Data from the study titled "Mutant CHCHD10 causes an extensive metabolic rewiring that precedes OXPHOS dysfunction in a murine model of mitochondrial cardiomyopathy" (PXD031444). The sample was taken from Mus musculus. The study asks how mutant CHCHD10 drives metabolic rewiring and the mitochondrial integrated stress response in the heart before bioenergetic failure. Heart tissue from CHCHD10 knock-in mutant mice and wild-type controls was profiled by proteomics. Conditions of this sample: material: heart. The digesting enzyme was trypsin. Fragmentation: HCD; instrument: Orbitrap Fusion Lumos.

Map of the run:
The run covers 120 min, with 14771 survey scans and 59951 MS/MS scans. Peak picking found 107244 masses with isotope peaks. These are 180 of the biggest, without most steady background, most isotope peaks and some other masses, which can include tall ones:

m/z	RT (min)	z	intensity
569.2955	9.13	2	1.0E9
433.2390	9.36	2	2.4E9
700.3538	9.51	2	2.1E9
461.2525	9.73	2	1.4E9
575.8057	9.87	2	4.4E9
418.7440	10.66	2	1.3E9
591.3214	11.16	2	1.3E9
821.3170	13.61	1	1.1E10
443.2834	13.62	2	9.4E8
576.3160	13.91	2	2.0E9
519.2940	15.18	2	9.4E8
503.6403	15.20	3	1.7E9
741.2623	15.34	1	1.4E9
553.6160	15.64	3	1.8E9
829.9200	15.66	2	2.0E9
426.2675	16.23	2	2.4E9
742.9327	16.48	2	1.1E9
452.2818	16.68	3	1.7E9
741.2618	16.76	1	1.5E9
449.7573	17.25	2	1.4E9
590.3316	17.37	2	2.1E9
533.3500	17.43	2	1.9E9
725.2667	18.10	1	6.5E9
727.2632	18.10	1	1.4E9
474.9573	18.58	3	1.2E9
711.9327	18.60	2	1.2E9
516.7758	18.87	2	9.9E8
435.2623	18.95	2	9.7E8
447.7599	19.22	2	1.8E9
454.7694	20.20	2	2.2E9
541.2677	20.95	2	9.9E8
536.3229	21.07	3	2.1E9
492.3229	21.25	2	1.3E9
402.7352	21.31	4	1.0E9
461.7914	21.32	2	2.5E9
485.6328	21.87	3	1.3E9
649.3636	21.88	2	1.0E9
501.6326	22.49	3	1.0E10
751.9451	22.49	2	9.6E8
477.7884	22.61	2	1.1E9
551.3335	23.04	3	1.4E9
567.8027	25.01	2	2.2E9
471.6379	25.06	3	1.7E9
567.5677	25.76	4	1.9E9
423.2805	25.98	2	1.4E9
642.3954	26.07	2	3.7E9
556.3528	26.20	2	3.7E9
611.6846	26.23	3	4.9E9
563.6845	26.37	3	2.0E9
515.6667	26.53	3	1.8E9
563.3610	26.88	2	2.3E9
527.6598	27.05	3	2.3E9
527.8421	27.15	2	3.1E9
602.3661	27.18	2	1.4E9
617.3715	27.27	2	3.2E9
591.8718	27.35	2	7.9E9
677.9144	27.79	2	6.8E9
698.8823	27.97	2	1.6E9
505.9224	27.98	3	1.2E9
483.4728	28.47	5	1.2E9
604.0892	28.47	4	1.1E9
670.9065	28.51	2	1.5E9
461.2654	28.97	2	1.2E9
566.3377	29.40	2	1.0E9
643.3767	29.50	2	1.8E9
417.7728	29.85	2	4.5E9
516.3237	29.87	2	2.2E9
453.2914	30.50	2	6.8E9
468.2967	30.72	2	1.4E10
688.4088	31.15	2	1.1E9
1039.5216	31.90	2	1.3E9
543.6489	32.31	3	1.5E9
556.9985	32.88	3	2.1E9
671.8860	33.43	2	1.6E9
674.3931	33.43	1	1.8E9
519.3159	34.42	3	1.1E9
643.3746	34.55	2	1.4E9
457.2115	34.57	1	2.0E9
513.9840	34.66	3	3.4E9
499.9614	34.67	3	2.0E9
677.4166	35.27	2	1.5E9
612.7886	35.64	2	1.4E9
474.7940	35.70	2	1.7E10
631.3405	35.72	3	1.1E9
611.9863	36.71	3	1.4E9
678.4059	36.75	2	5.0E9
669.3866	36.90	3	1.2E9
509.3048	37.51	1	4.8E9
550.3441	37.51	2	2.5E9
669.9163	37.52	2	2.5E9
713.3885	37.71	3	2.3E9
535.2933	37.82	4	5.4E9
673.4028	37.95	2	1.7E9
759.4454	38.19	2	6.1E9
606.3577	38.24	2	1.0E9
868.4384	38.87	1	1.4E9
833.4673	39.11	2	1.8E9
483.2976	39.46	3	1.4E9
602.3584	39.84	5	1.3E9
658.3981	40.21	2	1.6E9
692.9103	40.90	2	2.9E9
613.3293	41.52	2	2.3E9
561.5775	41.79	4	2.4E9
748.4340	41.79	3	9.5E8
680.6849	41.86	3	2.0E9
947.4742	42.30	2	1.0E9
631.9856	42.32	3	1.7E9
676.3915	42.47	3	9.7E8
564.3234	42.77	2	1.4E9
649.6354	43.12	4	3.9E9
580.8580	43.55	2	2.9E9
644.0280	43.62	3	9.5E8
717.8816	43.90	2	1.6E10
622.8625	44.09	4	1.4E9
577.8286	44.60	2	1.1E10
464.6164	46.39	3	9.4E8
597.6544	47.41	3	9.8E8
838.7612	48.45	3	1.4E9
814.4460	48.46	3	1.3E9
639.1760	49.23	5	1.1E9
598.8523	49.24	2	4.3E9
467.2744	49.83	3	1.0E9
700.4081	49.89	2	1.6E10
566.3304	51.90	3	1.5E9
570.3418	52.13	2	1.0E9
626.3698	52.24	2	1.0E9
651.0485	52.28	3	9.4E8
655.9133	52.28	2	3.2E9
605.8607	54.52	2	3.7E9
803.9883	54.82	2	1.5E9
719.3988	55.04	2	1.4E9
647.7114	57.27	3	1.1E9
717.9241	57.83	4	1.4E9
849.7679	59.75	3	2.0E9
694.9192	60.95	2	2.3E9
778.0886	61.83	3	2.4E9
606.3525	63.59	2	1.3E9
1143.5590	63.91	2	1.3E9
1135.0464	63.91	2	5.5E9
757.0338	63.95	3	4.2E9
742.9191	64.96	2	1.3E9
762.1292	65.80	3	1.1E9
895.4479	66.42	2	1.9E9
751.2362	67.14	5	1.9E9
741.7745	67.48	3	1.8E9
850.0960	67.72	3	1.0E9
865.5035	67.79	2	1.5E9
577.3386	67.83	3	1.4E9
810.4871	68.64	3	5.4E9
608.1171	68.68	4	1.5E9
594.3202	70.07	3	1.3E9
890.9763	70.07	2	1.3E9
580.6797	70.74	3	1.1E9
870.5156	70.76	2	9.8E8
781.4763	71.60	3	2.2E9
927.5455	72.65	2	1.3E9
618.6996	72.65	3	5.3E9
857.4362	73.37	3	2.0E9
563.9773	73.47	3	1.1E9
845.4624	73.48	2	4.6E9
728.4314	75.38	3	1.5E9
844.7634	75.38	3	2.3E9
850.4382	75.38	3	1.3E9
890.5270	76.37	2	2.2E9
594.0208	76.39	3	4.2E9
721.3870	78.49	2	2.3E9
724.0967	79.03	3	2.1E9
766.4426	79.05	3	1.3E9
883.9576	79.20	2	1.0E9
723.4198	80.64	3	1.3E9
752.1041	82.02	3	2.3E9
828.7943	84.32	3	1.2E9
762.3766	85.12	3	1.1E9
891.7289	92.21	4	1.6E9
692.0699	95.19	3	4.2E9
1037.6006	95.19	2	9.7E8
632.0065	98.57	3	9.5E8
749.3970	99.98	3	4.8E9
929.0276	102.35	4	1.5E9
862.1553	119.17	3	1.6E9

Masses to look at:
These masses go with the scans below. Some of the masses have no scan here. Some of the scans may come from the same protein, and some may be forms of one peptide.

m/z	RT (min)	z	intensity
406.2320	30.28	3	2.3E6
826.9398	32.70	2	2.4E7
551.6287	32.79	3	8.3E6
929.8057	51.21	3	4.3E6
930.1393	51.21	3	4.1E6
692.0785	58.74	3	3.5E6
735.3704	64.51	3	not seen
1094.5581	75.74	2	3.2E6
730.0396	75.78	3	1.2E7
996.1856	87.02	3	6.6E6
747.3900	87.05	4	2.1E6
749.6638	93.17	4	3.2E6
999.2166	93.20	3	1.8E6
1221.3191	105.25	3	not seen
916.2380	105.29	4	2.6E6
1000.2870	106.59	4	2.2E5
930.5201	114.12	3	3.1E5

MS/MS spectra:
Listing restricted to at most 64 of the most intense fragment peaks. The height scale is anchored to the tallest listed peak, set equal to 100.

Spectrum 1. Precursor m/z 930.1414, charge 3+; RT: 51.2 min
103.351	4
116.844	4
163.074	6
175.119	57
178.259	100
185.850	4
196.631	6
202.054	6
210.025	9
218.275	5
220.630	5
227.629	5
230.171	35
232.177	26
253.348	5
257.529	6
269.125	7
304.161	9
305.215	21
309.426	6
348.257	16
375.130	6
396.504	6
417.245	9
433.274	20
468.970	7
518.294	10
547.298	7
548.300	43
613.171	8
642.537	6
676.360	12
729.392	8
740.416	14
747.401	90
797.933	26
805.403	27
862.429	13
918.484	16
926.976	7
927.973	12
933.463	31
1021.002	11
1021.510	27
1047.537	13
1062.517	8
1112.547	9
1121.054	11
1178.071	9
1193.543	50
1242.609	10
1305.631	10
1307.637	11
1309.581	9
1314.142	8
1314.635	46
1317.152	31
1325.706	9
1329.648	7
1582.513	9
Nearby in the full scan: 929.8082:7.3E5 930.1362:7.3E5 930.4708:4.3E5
Likeliest peptide: [TMTpro]-QDQELEK[TMTpro]DMEADQTTLER selected as M+1
Match confidence: near certain, 99%
Assignments:
m/z 175.119: y_1+
m/z 304.161: y_2+
m/z 305.215: cleaved tag
m/z 417.245: y_3+
m/z 433.274: b_1+
m/z 518.294: y_4+
m/z 548.300: b_2+
m/z 676.360: b_3+
m/z 729.392: y_6-H2O+
m/z 740.416: b_7++
m/z 747.401: y_6+
m/z 797.933: b_8++
m/z 805.403: b_4+
m/z 862.429: y_7+
m/z 918.484: b_5+
m/z 927.973: b_10++
m/z 933.463: y_8+
m/z 1021.002: b_12++
m/z 1021.510: b_12++ isotope
m/z 1047.537: b_6+
m/z 1062.517: y_9+
m/z 1178.071: y_17++
m/z 1193.543: y_10+

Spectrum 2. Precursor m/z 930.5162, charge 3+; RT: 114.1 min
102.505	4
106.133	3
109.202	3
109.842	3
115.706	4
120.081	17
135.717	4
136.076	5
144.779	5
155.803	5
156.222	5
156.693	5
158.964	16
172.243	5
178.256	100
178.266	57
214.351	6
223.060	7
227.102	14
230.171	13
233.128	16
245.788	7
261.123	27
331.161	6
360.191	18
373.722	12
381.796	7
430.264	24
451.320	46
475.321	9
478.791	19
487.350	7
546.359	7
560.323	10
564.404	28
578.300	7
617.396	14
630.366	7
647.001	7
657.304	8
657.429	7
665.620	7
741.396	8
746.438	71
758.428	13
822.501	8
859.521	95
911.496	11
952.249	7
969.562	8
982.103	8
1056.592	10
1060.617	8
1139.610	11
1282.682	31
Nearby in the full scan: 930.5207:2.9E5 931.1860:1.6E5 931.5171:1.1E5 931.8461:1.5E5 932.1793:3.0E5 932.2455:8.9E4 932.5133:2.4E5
Likeliest peptide: [TMTpro]-AVAAELPYVFAAPESFEELK[TMTpro]
Match confidence: near certain, 99%
Assignments:
m/z 120.081: imm(F)
m/z 136.076: imm(Y)
m/z 227.102: int(PE)
m/z 233.128: int(PY-CO)
m/z 261.123: int(PY)
m/z 360.191: int(PYV)
m/z 451.320: y_1+
m/z 475.321: b_2+
m/z 546.359: b_3+
m/z 564.404: y_2+
m/z 578.300: int(PYVFA)
m/z 617.396: b_4+
m/z 746.438: b_5+
m/z 859.521: b_6+
m/z 969.562: y_5+
m/z 1056.592: y_6+
m/z 1282.682: y_8+

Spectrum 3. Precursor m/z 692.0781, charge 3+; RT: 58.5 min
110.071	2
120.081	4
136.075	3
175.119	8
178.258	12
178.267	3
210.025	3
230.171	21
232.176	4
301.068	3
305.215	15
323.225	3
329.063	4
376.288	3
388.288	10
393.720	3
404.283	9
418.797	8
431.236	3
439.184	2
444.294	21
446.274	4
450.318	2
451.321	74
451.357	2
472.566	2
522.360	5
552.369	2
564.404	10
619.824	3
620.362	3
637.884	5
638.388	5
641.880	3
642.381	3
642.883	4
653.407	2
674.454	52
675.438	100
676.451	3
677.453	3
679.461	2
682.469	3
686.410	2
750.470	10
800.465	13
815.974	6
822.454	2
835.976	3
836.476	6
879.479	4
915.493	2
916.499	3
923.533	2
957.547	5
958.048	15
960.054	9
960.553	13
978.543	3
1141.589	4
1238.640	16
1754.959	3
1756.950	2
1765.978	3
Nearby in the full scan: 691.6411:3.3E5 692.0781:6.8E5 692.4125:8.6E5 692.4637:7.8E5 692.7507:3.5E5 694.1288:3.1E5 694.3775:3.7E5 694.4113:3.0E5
Likeliest peptide: [TMTpro]-VK[TMTpro]PPEDLQDLGVR
Match confidence: near certain, 99%
Assignments:
m/z 175.119: y_1+
m/z 305.215: cleaved tag
m/z 376.288: a_1+
m/z 404.283: b_1+
m/z 418.797: b_2++
m/z 444.294: y_4+
m/z 619.824: y_11++
m/z 637.884: b_6++
m/z 638.388: b_6++ isotope
m/z 800.465: y_7+
m/z 815.974: b_9++
m/z 835.976: y_12++
m/z 836.476: y_12++ isotope
m/z 915.493: y_8+
m/z 916.499: y_8+ isotope
m/z 1141.589: y_10+
m/z 1238.640: y_11+

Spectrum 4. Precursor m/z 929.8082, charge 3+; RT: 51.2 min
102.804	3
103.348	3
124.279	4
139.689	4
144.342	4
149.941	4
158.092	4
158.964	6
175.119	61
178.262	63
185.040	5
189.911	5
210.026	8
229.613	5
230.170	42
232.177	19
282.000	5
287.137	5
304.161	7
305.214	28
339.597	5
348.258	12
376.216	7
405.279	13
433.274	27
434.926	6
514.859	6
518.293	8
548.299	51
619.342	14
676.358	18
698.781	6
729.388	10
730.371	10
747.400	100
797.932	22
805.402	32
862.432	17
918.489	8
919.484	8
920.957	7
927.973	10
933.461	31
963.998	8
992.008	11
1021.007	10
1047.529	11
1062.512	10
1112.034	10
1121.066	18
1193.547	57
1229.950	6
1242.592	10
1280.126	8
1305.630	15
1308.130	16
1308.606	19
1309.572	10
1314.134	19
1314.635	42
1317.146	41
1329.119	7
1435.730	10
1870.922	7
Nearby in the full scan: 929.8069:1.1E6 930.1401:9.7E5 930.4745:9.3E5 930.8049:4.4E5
Likeliest peptide: [TMTpro]-QDQELEK[TMTpro]DMEADQTTLER
Match confidence: near certain, 99%
Assignments:
m/z 158.092: y_1-NH3+
m/z 175.119: y_1+
m/z 287.137: y_2-NH3+
m/z 304.161: y_2+
m/z 305.214: cleaved tag
m/z 405.279: a_1+
m/z 433.274: b_1+
m/z 518.293: y_4+
m/z 548.299: b_2+
m/z 619.342: y_5+
m/z 676.358: b_3+
m/z 729.388: y_6-H2O+
m/z 730.371: y_6-NH3+
m/z 747.400: y_6+
m/z 797.932: b_8++
m/z 805.402: b_4+
m/z 862.432: y_7+
m/z 918.489: b_5+
m/z 927.973: b_10++
m/z 933.461: y_8+
m/z 992.008: y_14++
m/z 1021.007: b_12++
m/z 1047.529: b_6+
m/z 1062.512: y_9+
m/z 1112.034: y_16-NH3++
m/z 1193.547: y_10+

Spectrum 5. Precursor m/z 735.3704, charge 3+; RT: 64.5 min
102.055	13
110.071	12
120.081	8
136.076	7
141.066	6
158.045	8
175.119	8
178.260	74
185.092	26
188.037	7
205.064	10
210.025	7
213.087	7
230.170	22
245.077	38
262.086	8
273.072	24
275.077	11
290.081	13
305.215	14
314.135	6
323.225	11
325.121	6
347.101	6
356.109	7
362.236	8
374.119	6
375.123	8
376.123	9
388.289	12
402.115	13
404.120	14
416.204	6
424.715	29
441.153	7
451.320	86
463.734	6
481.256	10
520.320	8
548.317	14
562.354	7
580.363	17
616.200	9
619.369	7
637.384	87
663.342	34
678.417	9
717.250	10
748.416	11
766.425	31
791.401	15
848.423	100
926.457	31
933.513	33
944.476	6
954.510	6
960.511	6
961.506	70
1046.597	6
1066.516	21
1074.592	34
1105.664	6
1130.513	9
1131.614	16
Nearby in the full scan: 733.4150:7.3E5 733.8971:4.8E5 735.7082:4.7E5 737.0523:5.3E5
Likeliest peptide: [TMTpro]-GWDQGLLGM[Oxidation]C[Carbamidomethyl]EGEK[TMTpro]
Match confidence: near certain, 99%
Assignments:
m/z 102.055: imm(E)
m/z 205.064: int(GM[Oxidation])
m/z 262.086: int(C[Carbamidomethyl]E-CO)
m/z 290.081: int(C[Carbamidomethyl]E)
m/z 305.215: cleaved tag
m/z 347.101: int(C[Carbamidomethyl]EG)
m/z 362.236: b_1+
m/z 451.320: y_1+
m/z 463.734: y_5++
m/z 520.320: a_2+
m/z 548.317: b_2+
m/z 562.354: y_2-H2O+
m/z 580.363: y_2+
m/z 619.369: y_3-H2O+
m/z 637.384: y_3+
m/z 663.342: b_3+
m/z 748.416: y_4-H2O+
m/z 766.425: y_4+
m/z 791.401: b_4+
m/z 848.423: b_5+
m/z 926.457: y_5+
m/z 933.513: a_6+
m/z 944.476: b_6-NH3+
m/z 961.506: b_6+
m/z 1046.597: a_7+
m/z 1066.516: y_7-CH4SO+
m/z 1074.592: b_7+
m/z 1130.513: y_7+
m/z 1131.614: b_8+

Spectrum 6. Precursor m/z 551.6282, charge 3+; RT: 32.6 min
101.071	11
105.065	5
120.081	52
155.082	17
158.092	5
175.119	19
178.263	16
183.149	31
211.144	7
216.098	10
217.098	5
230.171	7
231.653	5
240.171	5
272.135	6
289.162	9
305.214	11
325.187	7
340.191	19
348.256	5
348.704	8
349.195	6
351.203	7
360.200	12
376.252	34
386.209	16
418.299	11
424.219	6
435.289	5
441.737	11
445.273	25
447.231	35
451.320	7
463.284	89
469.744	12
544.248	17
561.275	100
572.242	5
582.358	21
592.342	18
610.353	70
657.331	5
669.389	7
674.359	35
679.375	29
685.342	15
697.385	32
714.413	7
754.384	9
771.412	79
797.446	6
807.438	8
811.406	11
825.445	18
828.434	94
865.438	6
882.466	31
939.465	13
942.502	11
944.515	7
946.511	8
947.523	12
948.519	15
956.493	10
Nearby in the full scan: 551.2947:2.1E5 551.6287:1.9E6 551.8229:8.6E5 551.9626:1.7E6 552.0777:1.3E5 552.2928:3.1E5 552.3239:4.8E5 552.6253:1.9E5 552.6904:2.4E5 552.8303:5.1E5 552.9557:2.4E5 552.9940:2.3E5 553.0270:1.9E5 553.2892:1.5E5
Likeliest peptide: [TMTpro]-ASFSQGPINSANR
Match confidence: near certain, 99%
Assignments:
m/z 101.071: imm(Q)
m/z 120.081: imm(F)
m/z 155.082: int(GP)
m/z 158.092: y_1-NH3+
m/z 175.119: y_1+
m/z 183.149: int(PI-CO)
m/z 211.144: int(PI)
m/z 216.098: int(SQ)
m/z 272.135: y_2-NH3+
m/z 289.162: y_2+
m/z 305.214: cleaved tag
m/z 325.187: int(PIN)
m/z 348.256: a_1+
m/z 360.200: y_3+
m/z 376.252: b_1+
m/z 386.209: y_7++
m/z 435.289: a_2+
m/z 445.273: b_2-H2O+
m/z 447.231: y_4+
m/z 463.284: b_2+
m/z 469.744: y_9-H2O++
m/z 544.248: y_5-NH3+
m/z 561.275: y_5+
m/z 582.358: a_3+
m/z 592.342: b_3-H2O+
m/z 610.353: b_3+
m/z 657.331: y_6-NH3+
m/z 669.389: a_4+
m/z 674.359: y_6+
m/z 679.375: b_4-H2O+
m/z 697.385: b_4+
m/z 754.384: y_7-NH3+
m/z 771.412: y_7+
m/z 797.446: a_5+
m/z 807.438: b_5-H2O+
m/z 811.406: y_8-NH3+
m/z 825.445: b_5+
m/z 828.434: y_8+
m/z 865.438: b_6-NH3+
m/z 882.466: b_6+
m/z 939.465: y_9-NH3+
m/z 956.493: y_9+

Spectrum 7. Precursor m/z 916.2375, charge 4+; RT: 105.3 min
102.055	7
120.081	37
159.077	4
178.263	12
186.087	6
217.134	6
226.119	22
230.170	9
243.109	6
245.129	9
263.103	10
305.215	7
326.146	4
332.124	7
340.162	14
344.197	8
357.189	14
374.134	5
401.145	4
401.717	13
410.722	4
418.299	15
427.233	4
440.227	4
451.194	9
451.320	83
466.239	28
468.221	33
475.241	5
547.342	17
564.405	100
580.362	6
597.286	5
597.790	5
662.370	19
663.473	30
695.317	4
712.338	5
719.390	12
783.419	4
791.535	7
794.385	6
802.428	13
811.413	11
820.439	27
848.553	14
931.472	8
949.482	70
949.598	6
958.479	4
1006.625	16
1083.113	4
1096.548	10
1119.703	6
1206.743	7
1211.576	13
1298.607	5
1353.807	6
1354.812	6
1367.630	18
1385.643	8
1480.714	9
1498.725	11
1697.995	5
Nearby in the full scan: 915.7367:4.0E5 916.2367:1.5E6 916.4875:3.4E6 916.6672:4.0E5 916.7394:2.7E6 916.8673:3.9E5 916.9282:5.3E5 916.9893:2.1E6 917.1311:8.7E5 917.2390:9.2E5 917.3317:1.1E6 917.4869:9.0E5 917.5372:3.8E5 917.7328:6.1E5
Likeliest peptide: [TMTpro]-LEDGTEFDSSLPQNQPFVFSLGTGQVIK[TMTpro]
Match confidence: near certain, 99%
Assignments:
m/z 102.055: imm(E)
m/z 120.081: imm(F)
m/z 159.077: int(GT)
m/z 186.087: int(GQ)
m/z 217.134: int(PF-CO)
m/z 226.119: int(PQ)
m/z 243.109: int(QN)
m/z 245.129: int(PF)
m/z 263.103: int(FD)
m/z 305.215: cleaved tag
m/z 340.162: int(PQN)
m/z 344.197: int(PFV)
m/z 418.299: b_1+
m/z 451.320: y_1+
m/z 468.221: int(PQNQ)
m/z 547.342: b_2+
m/z 564.405: y_2+
m/z 662.370: b_3+
m/z 663.473: y_3+
m/z 712.338: int(PQNQPF)
m/z 719.390: b_4+
m/z 791.535: y_4+
m/z 802.428: b_5-H2O+
m/z 820.439: b_5+
m/z 848.553: y_5+
m/z 931.472: b_6-H2O+
m/z 949.482: b_6+
m/z 949.598: y_6+
m/z 1006.625: y_7+
m/z 1096.548: b_7+
m/z 1119.703: y_8+
m/z 1206.743: y_9+
m/z 1211.576: b_8+
m/z 1298.607: b_9+
m/z 1353.807: y_10+
m/z 1354.812: y_10+ isotope
m/z 1367.630: b_10-H2O+
m/z 1385.643: b_10+
m/z 1480.714: b_11-H2O+
m/z 1498.725: b_11+

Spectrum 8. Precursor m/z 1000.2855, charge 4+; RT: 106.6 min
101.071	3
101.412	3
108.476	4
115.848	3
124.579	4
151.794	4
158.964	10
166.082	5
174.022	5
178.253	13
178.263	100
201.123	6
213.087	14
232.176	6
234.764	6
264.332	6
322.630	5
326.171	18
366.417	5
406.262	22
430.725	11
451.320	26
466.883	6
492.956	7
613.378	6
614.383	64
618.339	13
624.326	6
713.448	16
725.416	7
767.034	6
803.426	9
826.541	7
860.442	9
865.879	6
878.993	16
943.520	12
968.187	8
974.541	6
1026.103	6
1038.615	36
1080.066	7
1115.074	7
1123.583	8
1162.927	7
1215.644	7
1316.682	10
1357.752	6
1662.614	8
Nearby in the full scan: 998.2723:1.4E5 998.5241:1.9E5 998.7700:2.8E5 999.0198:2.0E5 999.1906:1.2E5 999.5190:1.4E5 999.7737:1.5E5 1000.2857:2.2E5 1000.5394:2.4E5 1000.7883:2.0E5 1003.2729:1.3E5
Likeliest peptide: [TMTpro]-TPDGQGLSTYK[TMTpro]ELC[Carbamidomethyl]SLASDLSQPDLVYK[TMTpro]
Match confidence: near certain, 99%
Assignments:
m/z 101.071: imm(Q)
m/z 201.123: int(LS)
m/z 213.087: int(PD)
m/z 326.171: int(PDL)
m/z 406.262: b_1+
m/z 451.320: y_1+
m/z 614.383: y_2+
m/z 618.339: b_3+
m/z 713.448: y_3+
m/z 725.416: int(YK[TMTpro]E)
m/z 803.426: b_5+
m/z 826.541: y_4+
m/z 860.442: b_6+
m/z 878.993: b_11++
m/z 943.520: b_12++
m/z 1038.615: y_6+
m/z 1080.066: b_14++
m/z 1115.074: b_15-NH3++
m/z 1123.583: b_15++
m/z 1215.644: b_17++
m/z 1316.682: b_19++

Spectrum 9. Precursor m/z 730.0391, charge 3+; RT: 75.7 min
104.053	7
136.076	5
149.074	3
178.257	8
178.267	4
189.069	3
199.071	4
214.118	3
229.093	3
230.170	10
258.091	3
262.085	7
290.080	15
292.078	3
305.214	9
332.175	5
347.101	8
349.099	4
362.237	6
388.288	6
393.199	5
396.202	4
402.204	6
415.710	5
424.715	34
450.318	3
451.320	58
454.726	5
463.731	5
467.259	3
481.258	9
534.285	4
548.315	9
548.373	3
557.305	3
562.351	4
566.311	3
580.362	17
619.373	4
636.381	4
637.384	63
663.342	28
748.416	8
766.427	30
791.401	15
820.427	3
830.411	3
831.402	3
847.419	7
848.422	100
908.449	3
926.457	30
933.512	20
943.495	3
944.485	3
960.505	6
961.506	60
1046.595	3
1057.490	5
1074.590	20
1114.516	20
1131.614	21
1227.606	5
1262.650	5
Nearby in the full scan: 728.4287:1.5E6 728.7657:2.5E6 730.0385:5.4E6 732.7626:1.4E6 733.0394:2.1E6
Compared with scan 5, this peptide measures about 15.99 Da lighter. Recurring here: that scan's b_7+, b_8+, y_1+, y_2+, y_3+, y_4+, y_5+ and y_5++. Moved by the same mass: that scan's y_7+ to 1114.516.
Likeliest peptide: [TMTpro]-GWDQGLLGMC[Carbamidomethyl]EGEK[TMTpro]
Match confidence: near certain, 99%
Assignments:
m/z 104.053: imm(M)
m/z 189.069: int(GM)
m/z 262.085: int(C[Carbamidomethyl]E-CO)
m/z 290.080: int(C[Carbamidomethyl]E)
m/z 292.078: int(MC[Carbamidomethyl])
m/z 305.214: cleaved tag
m/z 347.101: int(C[Carbamidomethyl]EG)
m/z 349.099: int(GMC[Carbamidomethyl])
m/z 362.237: b_1+
m/z 451.320: y_1+
m/z 454.726: y_5-H2O++
m/z 463.731: y_5++
m/z 548.315: b_2+
m/z 562.351: y_2-H2O+
m/z 580.362: y_2+
m/z 619.373: y_3-H2O+
m/z 637.384: y_3+
m/z 663.342: b_3+
m/z 748.416: y_4-H2O+
m/z 766.427: y_4+
m/z 791.401: b_4+
m/z 820.427: a_5+
m/z 830.411: b_5-H2O+
m/z 831.402: b_5-NH3+
m/z 848.422: b_5+
m/z 908.449: y_5-H2O+
m/z 926.457: y_5+
m/z 933.512: a_6+
m/z 943.495: b_6-H2O+
m/z 944.485: b_6-NH3+
m/z 961.506: b_6+
m/z 1046.595: a_7+
m/z 1057.490: y_6+
m/z 1074.590: b_7+
m/z 1114.516: y_7+
m/z 1131.614: b_8+
m/z 1227.606: y_8+
m/z 1262.650: b_9+

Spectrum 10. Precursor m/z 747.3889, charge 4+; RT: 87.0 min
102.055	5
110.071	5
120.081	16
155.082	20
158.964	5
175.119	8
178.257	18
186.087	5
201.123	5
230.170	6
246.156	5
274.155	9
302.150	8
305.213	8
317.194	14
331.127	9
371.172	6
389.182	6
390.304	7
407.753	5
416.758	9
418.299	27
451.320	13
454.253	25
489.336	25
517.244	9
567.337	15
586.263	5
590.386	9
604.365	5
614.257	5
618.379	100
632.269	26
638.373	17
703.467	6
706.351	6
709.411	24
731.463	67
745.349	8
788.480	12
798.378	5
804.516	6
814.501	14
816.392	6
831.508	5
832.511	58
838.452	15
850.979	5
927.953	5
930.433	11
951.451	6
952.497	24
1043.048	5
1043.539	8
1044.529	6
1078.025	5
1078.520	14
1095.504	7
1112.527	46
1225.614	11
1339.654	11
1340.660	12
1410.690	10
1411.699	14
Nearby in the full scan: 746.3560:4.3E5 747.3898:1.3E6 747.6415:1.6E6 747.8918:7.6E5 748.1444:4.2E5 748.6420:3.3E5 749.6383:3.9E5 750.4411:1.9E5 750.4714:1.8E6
Likeliest peptide: [TMTpro]-LAELTPGFSGADIANIC[Carbamidomethyl]NEAALHAAR
Match confidence: near certain, 99%
Assignments:
m/z 102.055: imm(E)
m/z 110.071: imm(H)
m/z 120.081: imm(F)
m/z 155.082: int(PG)
m/z 175.119: y_1+
m/z 186.087: int(AN)
m/z 246.156: y_2+
m/z 302.150: int(PGF)
m/z 305.213: cleaved tag
m/z 317.194: y_3+
m/z 331.127: int(SGAD)
m/z 389.182: int(PGFS)
m/z 390.304: a_1+
m/z 418.299: b_1+
m/z 454.253: y_4+
m/z 489.336: b_2+
m/z 517.244: int(PGFSGA)
m/z 567.337: y_5+
m/z 590.386: a_3+
m/z 618.379: b_3+
m/z 638.373: y_6+
m/z 703.467: a_4+
m/z 709.411: y_7+
m/z 731.463: b_4+
m/z 804.516: a_5+
m/z 814.501: b_5-H2O+
m/z 832.511: b_5+
m/z 838.452: y_8+
m/z 952.497: y_9+
m/z 1078.025: y_21++
m/z 1095.504: y_10-NH3+
m/z 1112.527: y_10+
m/z 1225.614: y_11+
m/z 1339.654: y_12+
m/z 1340.660: y_12+ isotope
m/z 1410.690: y_13+
m/z 1411.699: y_13+ isotope

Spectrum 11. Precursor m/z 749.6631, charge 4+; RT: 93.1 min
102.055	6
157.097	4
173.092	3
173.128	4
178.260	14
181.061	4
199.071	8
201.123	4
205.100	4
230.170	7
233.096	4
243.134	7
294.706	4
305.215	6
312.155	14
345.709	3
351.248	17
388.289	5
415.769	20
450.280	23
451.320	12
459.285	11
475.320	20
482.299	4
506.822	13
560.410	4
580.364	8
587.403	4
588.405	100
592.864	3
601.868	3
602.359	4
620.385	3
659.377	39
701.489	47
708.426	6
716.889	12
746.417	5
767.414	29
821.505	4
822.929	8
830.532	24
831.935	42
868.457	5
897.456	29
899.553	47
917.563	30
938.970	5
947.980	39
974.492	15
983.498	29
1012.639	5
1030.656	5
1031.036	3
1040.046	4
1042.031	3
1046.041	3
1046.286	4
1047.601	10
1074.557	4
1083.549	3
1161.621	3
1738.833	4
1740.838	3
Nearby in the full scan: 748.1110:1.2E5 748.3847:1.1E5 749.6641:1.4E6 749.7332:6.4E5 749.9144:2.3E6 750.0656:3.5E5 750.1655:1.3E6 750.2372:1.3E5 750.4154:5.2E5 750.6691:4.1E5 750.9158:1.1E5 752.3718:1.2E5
Likeliest peptide: [TMTpro]-GLLIESLATMETDNRPELQEK[TMTpro]
Match confidence: near certain, 99%
Assignments:
m/z 102.055: imm(E)
m/z 173.092: int(AT)
m/z 173.128: int(SL-CO)
m/z 201.123: int(SL)
m/z 205.100: int(TM-CO)
m/z 233.096: int(TM)
m/z 243.134: int(IE)
m/z 305.215: cleaved tag
m/z 345.709: y_3-H2O++
m/z 451.320: y_1+
m/z 475.320: b_2+
m/z 560.410: a_3+
m/z 580.364: y_2+
m/z 588.405: b_3+
m/z 602.359: y_7++
m/z 659.377: y_8++
m/z 701.489: b_4+
m/z 708.426: y_3+
m/z 716.889: y_9++
m/z 767.414: y_10++
m/z 821.505: y_4+
m/z 822.929: y_11-H2O++
m/z 830.532: b_5+
m/z 831.935: y_11++
m/z 897.456: y_12++
m/z 899.553: b_6-H2O+
m/z 917.563: b_6+
m/z 938.970: y_13-H2O++
m/z 947.980: y_13++
m/z 974.492: y_14-H2O++
m/z 983.498: y_14++
m/z 1012.639: b_7-H2O+
m/z 1030.656: b_7+
m/z 1031.036: y_15-H2O++
m/z 1040.046: y_15++
m/z 1047.601: y_6+
m/z 1074.557: y_16-H2O++
m/z 1083.549: y_16++

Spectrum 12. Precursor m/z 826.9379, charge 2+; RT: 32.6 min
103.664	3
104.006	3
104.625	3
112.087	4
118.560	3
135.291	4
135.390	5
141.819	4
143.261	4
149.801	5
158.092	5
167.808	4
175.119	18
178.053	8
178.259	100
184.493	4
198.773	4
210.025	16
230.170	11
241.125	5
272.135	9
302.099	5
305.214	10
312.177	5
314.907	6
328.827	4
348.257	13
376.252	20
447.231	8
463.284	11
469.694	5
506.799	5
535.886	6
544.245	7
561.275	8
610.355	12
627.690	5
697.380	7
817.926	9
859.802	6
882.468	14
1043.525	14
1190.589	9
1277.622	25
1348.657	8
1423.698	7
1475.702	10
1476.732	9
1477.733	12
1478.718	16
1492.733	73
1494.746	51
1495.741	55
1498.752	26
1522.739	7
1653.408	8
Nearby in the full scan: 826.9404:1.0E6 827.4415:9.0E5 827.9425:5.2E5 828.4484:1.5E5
Same neutral mass as scan 6, at another charge and at about the same time. Recurring here: scan 6's b_1+, b_2+, b_3+, b_4+, b_6+, y_1+, y_4+ and y_5+.
Likeliest peptide: [TMTpro]-ASFSQGPINSANR
Match confidence: near certain, 99%
Assignments:
m/z 112.087: imm(R-NH3)
m/z 158.092: y_1-NH3+
m/z 175.119: y_1+
m/z 272.135: y_2-NH3+
m/z 305.214: cleaved tag
m/z 348.257: a_1+
m/z 376.252: b_1+
m/z 447.231: y_4+
m/z 463.284: b_2+
m/z 544.245: y_5-NH3+
m/z 561.275: y_5+
m/z 610.355: b_3+
m/z 697.380: b_4+
m/z 817.926: parent-H2O++
m/z 882.468: b_6+
m/z 1043.525: y_10+
m/z 1190.589: y_11+
m/z 1277.622: y_12+

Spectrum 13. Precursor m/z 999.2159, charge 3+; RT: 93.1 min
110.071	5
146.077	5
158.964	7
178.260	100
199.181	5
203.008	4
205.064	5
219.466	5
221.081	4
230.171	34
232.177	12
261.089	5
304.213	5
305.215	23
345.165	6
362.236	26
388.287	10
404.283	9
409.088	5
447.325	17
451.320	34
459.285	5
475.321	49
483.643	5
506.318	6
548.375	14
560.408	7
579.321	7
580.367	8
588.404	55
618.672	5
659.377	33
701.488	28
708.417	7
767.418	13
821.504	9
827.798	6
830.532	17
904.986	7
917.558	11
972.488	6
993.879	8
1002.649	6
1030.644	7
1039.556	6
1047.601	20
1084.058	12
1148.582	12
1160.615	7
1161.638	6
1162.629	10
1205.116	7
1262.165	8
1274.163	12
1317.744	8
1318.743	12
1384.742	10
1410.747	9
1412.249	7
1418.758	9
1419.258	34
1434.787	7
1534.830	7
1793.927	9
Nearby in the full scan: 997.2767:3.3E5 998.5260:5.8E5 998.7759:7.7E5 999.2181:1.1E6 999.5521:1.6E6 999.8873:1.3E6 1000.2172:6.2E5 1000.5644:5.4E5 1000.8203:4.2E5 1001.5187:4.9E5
The same neutral mass as scan 11, in a different charge state and at about the same time. Recurring here: that scan's b_7+, y_1+, y_2+, y_3+, y_4+, y_6+, y_8++ and y_10++.
Likeliest peptide: [TMTpro]-GLLIESLATMETDNRPELQEK[TMTpro]
Match confidence: near certain, 99%
Assignments:
m/z 261.089: int(ME)
m/z 305.215: cleaved tag
m/z 362.236: b_1+
m/z 447.325: a_2+
m/z 451.320: y_1+
m/z 475.321: b_2+
m/z 560.408: a_3+
m/z 580.367: y_2+
m/z 588.404: b_3+
m/z 659.377: y_8++
m/z 701.488: b_4+
m/z 708.417: y_3+
m/z 767.418: y_10++
m/z 821.504: y_4+
m/z 830.532: b_5+
m/z 917.558: b_6+
m/z 1002.649: a_7+
m/z 1030.644: b_7+
m/z 1047.601: y_6+
m/z 1317.744: y_8+
m/z 1318.743: y_8+ isotope

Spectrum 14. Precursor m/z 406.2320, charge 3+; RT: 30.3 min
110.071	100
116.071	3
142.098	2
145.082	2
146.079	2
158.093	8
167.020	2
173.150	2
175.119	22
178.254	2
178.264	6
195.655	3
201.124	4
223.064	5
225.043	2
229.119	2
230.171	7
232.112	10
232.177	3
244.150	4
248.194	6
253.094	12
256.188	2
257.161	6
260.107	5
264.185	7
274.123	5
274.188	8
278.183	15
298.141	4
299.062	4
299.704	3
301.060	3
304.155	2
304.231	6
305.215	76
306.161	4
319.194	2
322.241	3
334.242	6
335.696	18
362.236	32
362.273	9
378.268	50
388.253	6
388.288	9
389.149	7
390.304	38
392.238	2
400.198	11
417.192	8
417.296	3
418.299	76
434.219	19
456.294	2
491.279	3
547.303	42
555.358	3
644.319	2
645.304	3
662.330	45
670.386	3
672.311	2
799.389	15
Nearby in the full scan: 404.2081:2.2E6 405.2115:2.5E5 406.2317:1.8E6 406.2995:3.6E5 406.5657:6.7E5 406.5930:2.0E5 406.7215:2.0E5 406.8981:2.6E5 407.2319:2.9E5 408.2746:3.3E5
Likeliest peptide: [TMTpro]-IHDLC[Carbamidomethyl]VR
Match confidence: near certain, 99%
Assignments:
m/z 110.071: imm(H)
m/z 158.093: y_1-NH3+
m/z 175.119: y_1+
m/z 201.124: int(DL-CO)
m/z 229.119: int(DL)
m/z 232.112: int(C[Carbamidomethyl]V-CO)
m/z 253.094: int(HD)
m/z 257.161: y_2-NH3+
m/z 260.107: int(C[Carbamidomethyl]V)
m/z 274.123: int(LC[Carbamidomethyl])
m/z 274.188: y_2+
m/z 278.183: b_2++
m/z 305.215: cleaved tag
m/z 335.696: b_3++
m/z 389.149: int(DLC[Carbamidomethyl])
m/z 390.304: a_1+
m/z 392.238: b_4++
m/z 400.198: y_6++
m/z 417.192: y_3-NH3+
m/z 418.299: b_1+
m/z 434.219: y_3+
m/z 547.303: y_4+
m/z 555.358: b_2+
m/z 644.319: y_5-H2O+
m/z 645.304: y_5-NH3+
m/z 662.330: y_5+
m/z 670.386: b_3+
m/z 799.389: y_6+

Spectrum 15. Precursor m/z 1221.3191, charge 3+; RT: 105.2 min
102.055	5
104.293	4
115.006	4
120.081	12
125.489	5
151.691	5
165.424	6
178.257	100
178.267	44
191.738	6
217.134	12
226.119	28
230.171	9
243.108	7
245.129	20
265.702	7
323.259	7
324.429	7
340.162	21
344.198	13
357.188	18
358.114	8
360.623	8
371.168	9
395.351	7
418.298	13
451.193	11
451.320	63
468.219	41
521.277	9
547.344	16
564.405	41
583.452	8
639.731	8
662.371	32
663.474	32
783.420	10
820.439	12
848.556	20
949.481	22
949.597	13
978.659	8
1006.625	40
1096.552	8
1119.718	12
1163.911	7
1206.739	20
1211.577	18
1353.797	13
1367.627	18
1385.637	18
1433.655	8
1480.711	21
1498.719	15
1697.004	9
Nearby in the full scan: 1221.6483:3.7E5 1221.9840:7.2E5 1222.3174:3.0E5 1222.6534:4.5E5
Same neutral mass as scan 7, in a different charge state and at about the same time. The peaks in common include that scan's y_2+, y_3+, y_5+, y_6+, y_7+, y_8+, y_9+ and y_10+.
Likeliest peptide: [TMTpro]-LEDGTEFDSSLPQNQPFVFSLGTGQVIK[TMTpro]
Match confidence: near certain, 99%
Assignments:
m/z 102.055: imm(E)
m/z 120.081: imm(F)
m/z 217.134: int(PF-CO)
m/z 226.119: int(PQ)
m/z 243.108: int(QN)
m/z 245.129: int(PF)
m/z 340.162: int(PQN)
m/z 344.198: int(PFV)
m/z 371.168: int(QNQ)
m/z 418.298: b_1+
m/z 451.320: y_1+
m/z 468.219: int(PQNQ)
m/z 547.344: b_2+
m/z 564.405: y_2+
m/z 662.371: b_3+
m/z 663.474: y_3+
m/z 820.439: b_5+
m/z 848.556: y_5+
m/z 949.481: b_6+
m/z 949.597: y_6+
m/z 1006.625: y_7+
m/z 1096.552: b_7+
m/z 1119.718: y_8+
m/z 1206.739: y_9+
m/z 1211.577: b_8+
m/z 1353.797: y_10+
m/z 1367.627: b_10-H2O+
m/z 1385.637: b_10+
m/z 1480.711: b_11-H2O+
m/z 1498.719: b_11+
m/z 1697.004: y_13+

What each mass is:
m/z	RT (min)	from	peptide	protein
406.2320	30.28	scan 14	[TMTpro]-IHDLC[Carbamidomethyl]VR	Abcc9
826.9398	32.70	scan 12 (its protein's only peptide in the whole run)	[TMTpro]-ASFSQGPINSANR	Lypla1 (rests on one peptide)
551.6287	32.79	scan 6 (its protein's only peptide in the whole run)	[TMTpro]-ASFSQGPINSANR	Lypla1 (rests on one peptide)
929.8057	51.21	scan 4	[TMTpro]-QDQELEK[TMTpro]DMEADQTTLER	Abcc9
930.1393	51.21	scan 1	[TMTpro]-QDQELEK[TMTpro]DMEADQTTLER selected as M+1	Abcc9
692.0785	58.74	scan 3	[TMTpro]-VK[TMTpro]PPEDLQDLGVR	Abcc9
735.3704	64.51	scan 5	[TMTpro]-GWDQGLLGM[Oxidation]C[Carbamidomethyl]EGEK[TMTpro]	Fkbp2
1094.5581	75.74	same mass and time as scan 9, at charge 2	[TMTpro]-GWDQGLLGMC[Carbamidomethyl]EGEK[TMTpro]	Fkbp2
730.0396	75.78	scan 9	[TMTpro]-GWDQGLLGMC[Carbamidomethyl]EGEK[TMTpro]	Fkbp2
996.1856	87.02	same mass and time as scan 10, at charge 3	[TMTpro]-LAELTPGFSGADIANIC[Carbamidomethyl]NEAALHAAR	Spg7
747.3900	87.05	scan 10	[TMTpro]-LAELTPGFSGADIANIC[Carbamidomethyl]NEAALHAAR	Spg7
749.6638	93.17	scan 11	[TMTpro]-GLLIESLATMETDNRPELQEK[TMTpro]	Ecpas
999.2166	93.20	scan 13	[TMTpro]-GLLIESLATMETDNRPELQEK[TMTpro]	Ecpas
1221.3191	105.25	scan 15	[TMTpro]-LEDGTEFDSSLPQNQPFVFSLGTGQVIK[TMTpro]	Fkbp2
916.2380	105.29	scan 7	[TMTpro]-LEDGTEFDSSLPQNQPFVFSLGTGQVIK[TMTpro]	Fkbp2
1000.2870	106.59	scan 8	[TMTpro]-TPDGQGLSTYK[TMTpro]ELC[Carbamidomethyl]SLASDLSQPDLVYK[TMTpro]	Ecpas
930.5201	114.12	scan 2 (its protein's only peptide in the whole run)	[TMTpro]-AVAAELPYVFAAPESFEELK[TMTpro]	Nop14 (rests on one peptide)

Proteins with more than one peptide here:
- Scans 1, 3, 4 and 14: 3 peptides of ATP-binding cassette sub-family C member 9 (Abcc9, P70170). These scans cover residues 202-214, 914-931 and 1311-1317 of its 1546 residues.
- Scans 5, 7, 9 and 15: 2 peptides of Peptidyl-prolyl cis-trans isomerase FKBP2 (Fkbp2, P45878). These scans cover residues 58-99 of its 140 residues.
- Scans 8, 11 and 13: 2 peptides of Proteasome adapter and scaffold protein ECM29 (Ecpas, Q6PDI5). These scans cover residues 1052-1079 and 1808-1828 of its 1840 residues.